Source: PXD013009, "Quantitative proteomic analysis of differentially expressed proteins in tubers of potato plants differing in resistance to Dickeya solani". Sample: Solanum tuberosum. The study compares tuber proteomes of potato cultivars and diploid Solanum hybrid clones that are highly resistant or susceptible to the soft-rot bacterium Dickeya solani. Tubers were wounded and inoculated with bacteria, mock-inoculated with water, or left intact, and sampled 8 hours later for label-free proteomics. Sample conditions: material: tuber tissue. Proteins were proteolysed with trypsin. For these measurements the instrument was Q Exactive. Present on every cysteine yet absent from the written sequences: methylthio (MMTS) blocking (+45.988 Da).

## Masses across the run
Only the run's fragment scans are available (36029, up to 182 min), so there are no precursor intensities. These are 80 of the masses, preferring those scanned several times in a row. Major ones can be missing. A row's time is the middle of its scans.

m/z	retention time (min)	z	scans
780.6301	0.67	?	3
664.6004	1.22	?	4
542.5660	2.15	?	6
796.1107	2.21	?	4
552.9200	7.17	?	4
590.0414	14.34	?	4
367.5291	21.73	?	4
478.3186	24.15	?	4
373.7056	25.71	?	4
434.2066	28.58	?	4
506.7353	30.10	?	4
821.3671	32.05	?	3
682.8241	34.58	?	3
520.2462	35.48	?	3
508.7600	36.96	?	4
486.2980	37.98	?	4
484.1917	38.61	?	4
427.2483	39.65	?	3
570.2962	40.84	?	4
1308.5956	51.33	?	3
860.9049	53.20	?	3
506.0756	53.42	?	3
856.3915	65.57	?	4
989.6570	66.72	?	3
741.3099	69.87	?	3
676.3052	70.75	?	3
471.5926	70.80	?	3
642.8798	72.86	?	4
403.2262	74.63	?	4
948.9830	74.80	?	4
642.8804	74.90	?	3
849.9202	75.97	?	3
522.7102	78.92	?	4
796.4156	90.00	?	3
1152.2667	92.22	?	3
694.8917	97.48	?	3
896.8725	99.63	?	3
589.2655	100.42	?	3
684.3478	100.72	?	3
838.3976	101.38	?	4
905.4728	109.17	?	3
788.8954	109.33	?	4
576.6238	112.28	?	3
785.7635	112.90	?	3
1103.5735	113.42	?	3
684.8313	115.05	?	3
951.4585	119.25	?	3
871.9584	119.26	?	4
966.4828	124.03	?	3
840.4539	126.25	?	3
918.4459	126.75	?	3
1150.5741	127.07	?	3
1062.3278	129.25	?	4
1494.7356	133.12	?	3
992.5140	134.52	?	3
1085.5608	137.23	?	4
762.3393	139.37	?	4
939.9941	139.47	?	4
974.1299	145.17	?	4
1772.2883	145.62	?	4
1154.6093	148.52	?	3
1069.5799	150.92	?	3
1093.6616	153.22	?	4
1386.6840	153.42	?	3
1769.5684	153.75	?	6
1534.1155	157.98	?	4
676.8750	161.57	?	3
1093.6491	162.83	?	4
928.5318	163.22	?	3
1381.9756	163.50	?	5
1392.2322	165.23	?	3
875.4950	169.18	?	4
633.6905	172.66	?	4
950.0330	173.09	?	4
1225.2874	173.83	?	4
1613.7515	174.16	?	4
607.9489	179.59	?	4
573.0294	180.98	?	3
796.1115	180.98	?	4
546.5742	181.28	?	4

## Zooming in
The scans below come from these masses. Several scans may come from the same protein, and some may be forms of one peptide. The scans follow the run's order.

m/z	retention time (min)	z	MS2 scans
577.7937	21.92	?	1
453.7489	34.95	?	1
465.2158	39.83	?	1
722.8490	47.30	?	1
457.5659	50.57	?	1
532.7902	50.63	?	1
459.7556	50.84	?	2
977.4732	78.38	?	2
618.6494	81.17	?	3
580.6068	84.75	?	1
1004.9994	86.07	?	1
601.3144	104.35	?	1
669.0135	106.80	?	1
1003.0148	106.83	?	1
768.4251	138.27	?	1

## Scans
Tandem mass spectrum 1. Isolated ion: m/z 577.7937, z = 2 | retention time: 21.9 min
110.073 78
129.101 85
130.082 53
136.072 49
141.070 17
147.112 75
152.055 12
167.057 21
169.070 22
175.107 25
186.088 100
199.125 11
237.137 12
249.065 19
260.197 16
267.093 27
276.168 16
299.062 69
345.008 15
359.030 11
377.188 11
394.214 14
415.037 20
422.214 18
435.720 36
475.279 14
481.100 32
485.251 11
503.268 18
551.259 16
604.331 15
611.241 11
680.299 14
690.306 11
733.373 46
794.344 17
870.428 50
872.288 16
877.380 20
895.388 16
Candidate: ANVHEENTLK 99%
Protein: valine--tRNA ligase (KY290_038242, A0ABQ7TXX3)
Identified fragments: 110.073 imm. H, 129.101 y1-H2O, 147.112 y1, 186.088 b2, 237.137 int VH, 260.197 y2, 422.214 b4, 435.720 y7^2, 485.251 y8^2, 551.259 b5, 604.331 y5, 680.299 b6, 733.373 y6, 794.344 b7, 870.428 y7, 877.380 b8-H2O, 895.388 b8

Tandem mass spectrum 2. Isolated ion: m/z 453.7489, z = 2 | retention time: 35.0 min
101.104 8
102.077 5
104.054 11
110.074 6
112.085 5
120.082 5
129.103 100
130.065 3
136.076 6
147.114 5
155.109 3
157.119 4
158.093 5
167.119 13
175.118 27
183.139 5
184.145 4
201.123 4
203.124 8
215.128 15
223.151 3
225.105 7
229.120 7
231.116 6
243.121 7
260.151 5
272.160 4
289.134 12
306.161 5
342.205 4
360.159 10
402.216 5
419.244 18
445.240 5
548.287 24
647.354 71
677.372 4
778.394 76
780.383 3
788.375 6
Candidate: KMVEIMR 99%
Protein: Small ribosomal subunit protein eS1 (KY290_029006, A0ABQ7UJI2)
Identified fragments: 104.054 imm. M, 158.093 y1-NH3, 175.118 y1, 201.123 int VE-CO, 229.120 int VE, 231.116 int MV, 289.134 y2-NH3, 306.161 y2, 342.205 int VEI, 360.159 int MVE, 402.216 y3-NH3, 419.244 y3, 445.240 prec-NH3^2, 548.287 y4, 647.354 y5, 778.394 y6

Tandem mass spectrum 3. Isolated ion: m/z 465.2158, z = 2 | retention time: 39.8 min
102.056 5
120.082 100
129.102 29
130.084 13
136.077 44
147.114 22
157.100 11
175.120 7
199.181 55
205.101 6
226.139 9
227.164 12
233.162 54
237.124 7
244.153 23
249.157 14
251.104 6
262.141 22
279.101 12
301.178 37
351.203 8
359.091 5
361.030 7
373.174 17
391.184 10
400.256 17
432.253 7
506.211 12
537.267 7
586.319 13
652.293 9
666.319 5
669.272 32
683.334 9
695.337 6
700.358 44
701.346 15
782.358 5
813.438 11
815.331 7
Candidate: FIYDEDK 99%
Protein: Localized to the inner membrane of the chloroplast (KY290_023681, A0ABQ7V7X2)
Identified fragments: 102.056 imm. E, 120.082 imm. F, 129.102 y1-H2O, 130.084 y1-NH3, 136.077 imm. Y, 147.114 y1, 233.162 a2, 251.104 int YD-CO, 262.141 y2, 279.101 int YD, 373.174 y3-H2O, 391.184 y3, 506.211 y4, 669.272 y5, 782.358 y6

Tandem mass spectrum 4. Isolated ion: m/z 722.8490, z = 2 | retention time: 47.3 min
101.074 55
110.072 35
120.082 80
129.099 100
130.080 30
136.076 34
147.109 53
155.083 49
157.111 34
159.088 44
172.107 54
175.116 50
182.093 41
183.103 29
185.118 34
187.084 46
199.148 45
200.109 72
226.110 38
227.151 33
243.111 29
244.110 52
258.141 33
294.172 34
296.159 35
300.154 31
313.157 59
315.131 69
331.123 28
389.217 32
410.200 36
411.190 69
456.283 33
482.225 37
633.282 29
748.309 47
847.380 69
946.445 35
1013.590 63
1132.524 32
Candidate: QALDAVVDEDNQK 99%
Protein: valine--tRNA ligase (KY290_038242, A0ABQ7TXX3)
Identified fragments: 172.107 a2, 182.093 b2-H2O, 258.141 y2-NH3, 296.159 b3-NH3, 300.154 int ALD, 389.217 y3, 410.200 b4-H2O, 411.190 b4-NH3, 482.225 b5-NH3, 633.282 y5, 748.309 y6, 847.380 y7, 946.445 y8, 1132.524 y10

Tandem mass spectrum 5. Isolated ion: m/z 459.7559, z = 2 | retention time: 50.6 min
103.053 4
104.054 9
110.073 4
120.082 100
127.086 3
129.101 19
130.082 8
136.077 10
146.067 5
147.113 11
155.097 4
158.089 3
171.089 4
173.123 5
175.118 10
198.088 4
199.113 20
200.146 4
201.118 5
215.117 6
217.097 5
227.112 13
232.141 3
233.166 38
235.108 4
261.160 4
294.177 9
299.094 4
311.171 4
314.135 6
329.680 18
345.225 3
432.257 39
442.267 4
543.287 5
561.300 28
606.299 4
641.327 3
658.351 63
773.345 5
Candidate: FIPESIGR 99%
Protein: Small ribosomal subunit protein eS1 (KY290_029006, A0ABQ7UJI2)
Identified fragments: 120.082 imm. F, 175.118 y1, 215.117 y2-NH3, 232.141 y2, 233.166 a2, 261.160 b2, 314.135 int PES, 329.680 y6^2, 345.225 y3, 432.257 y4, 543.287 y5-H2O, 561.300 y5, 641.327 y6-NH3, 658.351 y6

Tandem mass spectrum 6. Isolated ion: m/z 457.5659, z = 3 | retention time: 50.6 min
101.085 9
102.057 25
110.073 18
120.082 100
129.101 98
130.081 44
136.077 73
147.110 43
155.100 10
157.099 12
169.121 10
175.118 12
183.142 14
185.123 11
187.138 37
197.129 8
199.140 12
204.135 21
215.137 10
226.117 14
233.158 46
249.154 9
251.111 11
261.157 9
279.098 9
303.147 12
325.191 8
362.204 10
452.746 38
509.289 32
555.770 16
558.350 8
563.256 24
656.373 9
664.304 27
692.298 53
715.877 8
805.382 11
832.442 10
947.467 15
Compared with scan 3, the neutral mass is about 441.26 Da heavier. The peaks in common include scan 3's y1. Moved by the same mass: that scan's y3 to 832.442 (y7 here), y4 to 947.467 (y8 here).
Candidate: FIYDEDKALEK 90%
Protein: Localized to the inner membrane of the chloroplast (KY290_023681, A0ABQ7V7X2)
Identified fragments: 120.082 imm. F, 129.101 y1-H2O, 136.077 imm. Y, 147.110 y1, 261.157 b2, 555.770 y9^2, 832.442 y7, 947.467 y8

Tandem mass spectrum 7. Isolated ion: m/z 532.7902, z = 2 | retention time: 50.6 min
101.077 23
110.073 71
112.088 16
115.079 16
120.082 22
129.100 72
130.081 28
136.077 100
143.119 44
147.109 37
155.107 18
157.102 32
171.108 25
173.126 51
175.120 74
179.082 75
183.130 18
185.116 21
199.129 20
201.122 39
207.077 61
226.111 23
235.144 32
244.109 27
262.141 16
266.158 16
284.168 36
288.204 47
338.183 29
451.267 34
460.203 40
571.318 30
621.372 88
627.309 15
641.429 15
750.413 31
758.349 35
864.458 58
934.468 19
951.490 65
Candidate: LSNEGLIYR 99%
Protein: valine--tRNA ligase (KY290_038242, A0ABQ7TXX3)
Identified fragments: 112.088 imm. R-NH3, 136.077 imm. Y, 175.120 y1, 201.122 b2, 338.183 y2, 451.267 y3, 621.372 y5, 750.413 y6, 864.458 y7, 934.468 y8-NH3, 951.490 y8

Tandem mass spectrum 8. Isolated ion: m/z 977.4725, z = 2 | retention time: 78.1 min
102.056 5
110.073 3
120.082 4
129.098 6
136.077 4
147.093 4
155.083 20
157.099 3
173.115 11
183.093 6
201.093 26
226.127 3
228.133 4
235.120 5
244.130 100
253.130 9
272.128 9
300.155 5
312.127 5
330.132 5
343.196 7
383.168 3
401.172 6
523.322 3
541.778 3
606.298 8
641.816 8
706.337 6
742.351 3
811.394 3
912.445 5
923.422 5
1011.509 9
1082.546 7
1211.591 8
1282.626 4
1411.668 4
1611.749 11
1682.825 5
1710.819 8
Candidate: LDRPAEETVAEAEAEVPGA 99%
Protein: Small ribosomal subunit protein eS1 (KY290_029006, A0ABQ7UJI2)
Identified fragments: 102.056 imm. E, 155.083 int PG, 244.130 y3, 300.155 int VAE, 330.132 int AEE, 343.196 y4, 541.778 b10^2, 606.298 b11^2, 641.816 b12^2, 706.337 b13^2, 811.394 b7, 912.445 b8, 1011.509 b9, 1082.546 b10, 1211.591 b11, 1282.626 b12, 1411.668 b13, 1611.749 b15, 1682.825 a16, 1710.819 b16

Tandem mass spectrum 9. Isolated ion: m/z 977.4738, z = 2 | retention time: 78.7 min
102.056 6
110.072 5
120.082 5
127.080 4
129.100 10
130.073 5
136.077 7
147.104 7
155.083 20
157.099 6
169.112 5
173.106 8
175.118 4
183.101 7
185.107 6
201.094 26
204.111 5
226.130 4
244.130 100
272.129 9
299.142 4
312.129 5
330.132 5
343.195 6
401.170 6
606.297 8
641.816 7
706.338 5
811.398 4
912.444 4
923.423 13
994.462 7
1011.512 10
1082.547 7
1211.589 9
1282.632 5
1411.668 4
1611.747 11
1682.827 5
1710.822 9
The same precursor as scan 8. Shared peaks include that scan's b12, b12^2, b13, b13^2, b15, b16, y3 and y4.
Candidate: LDRPAEETVAEAEAEVPGA 99%
Protein: Small ribosomal subunit protein eS1 (KY290_029006, A0ABQ7UJI2)
Identified fragments: 102.056 imm. E, 244.130 y3, 330.132 int AEE, 343.195 y4, 606.297 b11^2, 641.816 b12^2, 706.338 b13^2, 811.398 b7, 912.444 b8, 1011.512 b9, 1082.547 b10, 1211.589 b11, 1282.632 b12, 1411.668 b13, 1611.747 b15, 1682.827 a16, 1710.822 b16

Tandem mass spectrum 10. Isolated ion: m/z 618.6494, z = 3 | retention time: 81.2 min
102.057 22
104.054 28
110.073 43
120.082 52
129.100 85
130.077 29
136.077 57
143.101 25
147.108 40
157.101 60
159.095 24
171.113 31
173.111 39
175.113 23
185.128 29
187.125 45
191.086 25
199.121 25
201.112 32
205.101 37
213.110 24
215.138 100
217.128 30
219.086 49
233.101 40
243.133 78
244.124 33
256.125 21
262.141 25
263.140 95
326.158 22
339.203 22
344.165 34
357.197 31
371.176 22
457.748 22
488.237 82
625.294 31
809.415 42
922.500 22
Candidate: IETMLGDTAIAIHPEDK 90%
Protein: valine--tRNA ligase (KY290_038242, A0ABQ7TXX3)
Identified fragments: 102.057 imm. E, 104.054 imm. M, 110.073 imm. H, 215.138 a2, 243.133 b2, 262.141 y2, 488.237 y4, 625.294 y5, 809.415 y7, 922.500 y8

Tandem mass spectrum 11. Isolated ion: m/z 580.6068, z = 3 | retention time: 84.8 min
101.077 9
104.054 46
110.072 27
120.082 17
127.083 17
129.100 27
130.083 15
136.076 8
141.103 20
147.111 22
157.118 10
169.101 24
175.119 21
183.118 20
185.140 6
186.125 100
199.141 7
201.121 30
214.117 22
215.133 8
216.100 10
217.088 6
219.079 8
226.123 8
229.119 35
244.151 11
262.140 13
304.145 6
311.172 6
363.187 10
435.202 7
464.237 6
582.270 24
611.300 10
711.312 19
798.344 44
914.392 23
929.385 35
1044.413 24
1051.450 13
Candidate: NVLTNFHGMDFTTDK 99%
Protein: Small ribosomal subunit protein eS1 (KY290_029006, A0ABQ7UJI2)
Identified fragments: 104.054 imm. M, 110.072 imm. H, 120.082 imm. F, 147.111 y1, 186.125 a2, 214.117 b2, 216.100 int TN, 262.140 y2, 363.187 y3, 464.237 y4, 611.300 y5, 914.392 y8, 1051.450 y9
Likely co-fragmented peptide: LDMSEFMER, 2+, precursor 579.25. Ions: 175.119 y1, 229.119 b2, 435.202 y3, 582.270 y4, 711.312 y5, 798.344 y6, 929.385 y7, 1044.413 y8

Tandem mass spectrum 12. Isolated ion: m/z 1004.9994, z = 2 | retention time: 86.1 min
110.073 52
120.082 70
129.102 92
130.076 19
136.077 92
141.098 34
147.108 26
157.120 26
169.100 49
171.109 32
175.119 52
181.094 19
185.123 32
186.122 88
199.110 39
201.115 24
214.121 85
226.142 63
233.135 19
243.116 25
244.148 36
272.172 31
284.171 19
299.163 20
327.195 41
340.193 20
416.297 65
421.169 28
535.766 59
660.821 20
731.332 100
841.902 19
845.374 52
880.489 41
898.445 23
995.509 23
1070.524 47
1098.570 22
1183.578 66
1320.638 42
Relative to scan 11, this peptide measures about 269.19 Da heavier. The peaks in common include scan 11's b2. Shifted by that mass: that scan's y1 to 416.297 (y3 here), y5 to 880.489 (y7 here), y8 to 1183.578 (y10 here), y9 to 1320.638 (y11 here).
Candidate: NVLTNFHGMDFTTDKLR 99%
Protein: Small ribosomal subunit protein eS1 (KY290_029006, A0ABQ7UJI2)
Identified fragments: 110.073 imm. H, 120.082 imm. F, 175.119 y1, 186.122 a2, 214.121 b2, 416.297 y3, 660.821 y11^2, 731.332 b13-NH3^2, 841.902 y14^2, 880.489 y7, 898.445 y15^2, 995.509 y8, 1183.578 y10, 1320.638 y11

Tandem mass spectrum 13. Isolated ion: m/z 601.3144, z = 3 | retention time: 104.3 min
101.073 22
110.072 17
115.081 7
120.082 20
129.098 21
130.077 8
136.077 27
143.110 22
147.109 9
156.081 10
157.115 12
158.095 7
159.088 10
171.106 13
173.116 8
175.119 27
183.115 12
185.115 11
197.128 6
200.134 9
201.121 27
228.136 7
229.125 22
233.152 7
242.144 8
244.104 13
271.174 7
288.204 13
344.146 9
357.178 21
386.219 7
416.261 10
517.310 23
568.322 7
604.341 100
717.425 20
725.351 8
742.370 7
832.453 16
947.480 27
Candidate: IDQLNSAIDDISTQLR 99%
Protein: Localized to the inner membrane of the chloroplast (KY290_023681, A0ABQ7V7X2)
Identified fragments: 101.073 imm. Q, 158.095 y1-NH3, 175.119 y1, 201.121 a2, 228.136 int LN, 271.174 y2-NH3, 288.204 y2, 344.146 int IDD, 357.178 b3, 416.261 y3, 517.310 y4, 604.341 y5, 717.425 y6, 725.351 b7-NH3, 742.370 b7, 832.453 y7, 947.480 y8

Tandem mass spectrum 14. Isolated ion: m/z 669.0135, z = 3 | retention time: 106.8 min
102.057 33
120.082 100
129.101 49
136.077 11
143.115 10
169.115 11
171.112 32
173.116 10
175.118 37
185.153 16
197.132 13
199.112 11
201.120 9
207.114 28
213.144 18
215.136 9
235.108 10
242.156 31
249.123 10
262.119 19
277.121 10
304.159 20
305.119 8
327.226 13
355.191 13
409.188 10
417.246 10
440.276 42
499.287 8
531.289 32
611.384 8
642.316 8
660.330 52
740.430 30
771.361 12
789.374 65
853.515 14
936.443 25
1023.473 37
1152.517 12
Candidate: LGALKQELESFEENIER 99%
Protein: valine--tRNA ligase (KY290_038242, A0ABQ7TXX3)
Identified fragments: 120.082 imm. F, 143.115 a2, 171.112 b2, 175.118 y1, 207.114 int SF-CO, 235.108 int SF, 249.123 int FE-CO, 277.121 int FE, 304.159 y2, 417.246 y3, 499.287 int LKQE, 531.289 y4, 611.384 b6, 642.316 y5-H2O, 660.330 y5, 740.430 b7, 771.361 y6-H2O, 789.374 y6, 853.515 b8, 936.443 y7, 1023.473 y8, 1152.517 y9

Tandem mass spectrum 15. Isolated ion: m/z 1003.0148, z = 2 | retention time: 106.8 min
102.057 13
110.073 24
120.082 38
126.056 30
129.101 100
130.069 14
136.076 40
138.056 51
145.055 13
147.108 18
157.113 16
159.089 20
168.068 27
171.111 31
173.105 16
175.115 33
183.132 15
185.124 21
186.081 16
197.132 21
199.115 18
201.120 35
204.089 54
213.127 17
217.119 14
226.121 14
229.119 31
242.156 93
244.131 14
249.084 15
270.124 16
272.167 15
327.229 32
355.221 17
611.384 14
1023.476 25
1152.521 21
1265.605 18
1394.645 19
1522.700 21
The same neutral mass as scan 14, at another charge and at about the same time. Shared peaks include scan 14's b2, b6, y8 and y9.
Candidate: LGALKQELESFEENIER 90%
Protein: valine--tRNA ligase (KY290_038242, A0ABQ7TXX3)
Identified fragments: 120.082 imm. F, 171.111 b2, 611.384 b6, 1023.476 y8, 1152.521 y9, 1265.605 y10, 1394.645 y11, 1522.700 y12

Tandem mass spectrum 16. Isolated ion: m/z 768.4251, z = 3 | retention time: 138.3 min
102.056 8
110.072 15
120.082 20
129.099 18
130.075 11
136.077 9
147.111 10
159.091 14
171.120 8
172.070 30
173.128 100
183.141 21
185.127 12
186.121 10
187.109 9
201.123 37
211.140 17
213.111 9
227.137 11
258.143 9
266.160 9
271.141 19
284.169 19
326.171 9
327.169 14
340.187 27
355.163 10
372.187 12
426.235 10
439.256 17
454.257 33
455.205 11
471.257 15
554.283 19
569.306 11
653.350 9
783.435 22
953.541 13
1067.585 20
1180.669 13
Candidate: SLGNVVDPLEVINGITLDGLHK 99%
Protein: valine--tRNA ligase (KY290_038242, A0ABQ7TXX3)
Identified fragments: 102.056 imm. E, 110.072 imm. H, 147.111 y1, 172.070 int GN, 173.128 a2, 201.123 b2, 258.143 b3, 266.160 y2-H2O, 271.141 int GNV, 284.169 y2, 326.171 int DPL, 340.187 int PLE, 355.163 b4-NH3, 372.187 b4, 439.256 int PLEV, 471.257 b5, 569.306 y5, 783.435 y7, 953.541 y9, 1067.585 y10, 1180.669 y11

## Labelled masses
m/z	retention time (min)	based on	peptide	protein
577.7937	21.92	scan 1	ANVHEENTLK	valine--tRNA ligase (A0ABQ7TXX3)
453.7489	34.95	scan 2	KMVEIMR	Small ribosomal subunit protein eS1 (A0ABQ7UJI2)
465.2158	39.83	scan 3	FIYDEDK	Localized to the inner membrane of the chloroplast (A0ABQ7V7X2)
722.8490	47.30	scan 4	QALDAVVDEDNQK	valine--tRNA ligase (A0ABQ7TXX3)
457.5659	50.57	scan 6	FIYDEDKALEK	Localized to the inner membrane of the chloroplast (A0ABQ7V7X2)
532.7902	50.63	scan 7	LSNEGLIYR	valine--tRNA ligase (A0ABQ7TXX3)
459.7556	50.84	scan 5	FIPESIGR	Small ribosomal subunit protein eS1 (A0ABQ7UJI2)
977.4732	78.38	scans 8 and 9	LDRPAEETVAEAEAEVPGA	Small ribosomal subunit protein eS1 (A0ABQ7UJI2)
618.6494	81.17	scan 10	IETMLGDTAIAIHPEDK	valine--tRNA ligase (A0ABQ7TXX3)
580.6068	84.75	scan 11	NVLTNFHGMDFTTDK	Small ribosomal subunit protein eS1 (A0ABQ7UJI2)
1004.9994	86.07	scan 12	NVLTNFHGMDFTTDKLR	Small ribosomal subunit protein eS1 (A0ABQ7UJI2)
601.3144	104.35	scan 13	IDQLNSAIDDISTQLR	Localized to the inner membrane of the chloroplast (A0ABQ7V7X2)
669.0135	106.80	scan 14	LGALKQELESFEENIER	valine--tRNA ligase (A0ABQ7TXX3)
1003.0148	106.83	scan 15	LGALKQELESFEENIER	valine--tRNA ligase (A0ABQ7TXX3)
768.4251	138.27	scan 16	SLGNVVDPLEVINGITLDGLHK	valine--tRNA ligase (A0ABQ7TXX3)

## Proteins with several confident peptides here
- Scans 1, 4, 7, 10, 14, 15 and 16: 6 peptides of valine--tRNA ligase (KY290_038242, A0ABQ7TXX3). These scans cover residues 265-273, 339-355, 491-503, 670-691 and 1042-1068 of its 1076 residues.
- Scans 2, 5, 8, 9, 11 and 12: 5 peptides of Small ribosomal subunit protein eS1 (KY290_029006, A0ABQ7UJI2). These scans cover residues 95-111, 167-173, 188-195 and 243-261 of its 261 residues.
- Scans 3, 6 and 13: 3 peptides of Localized to the inner membrane of the chloroplast (KY290_023681, A0ABQ7V7X2). These scans cover residues 117-127 and 136-151 of its 170 residues.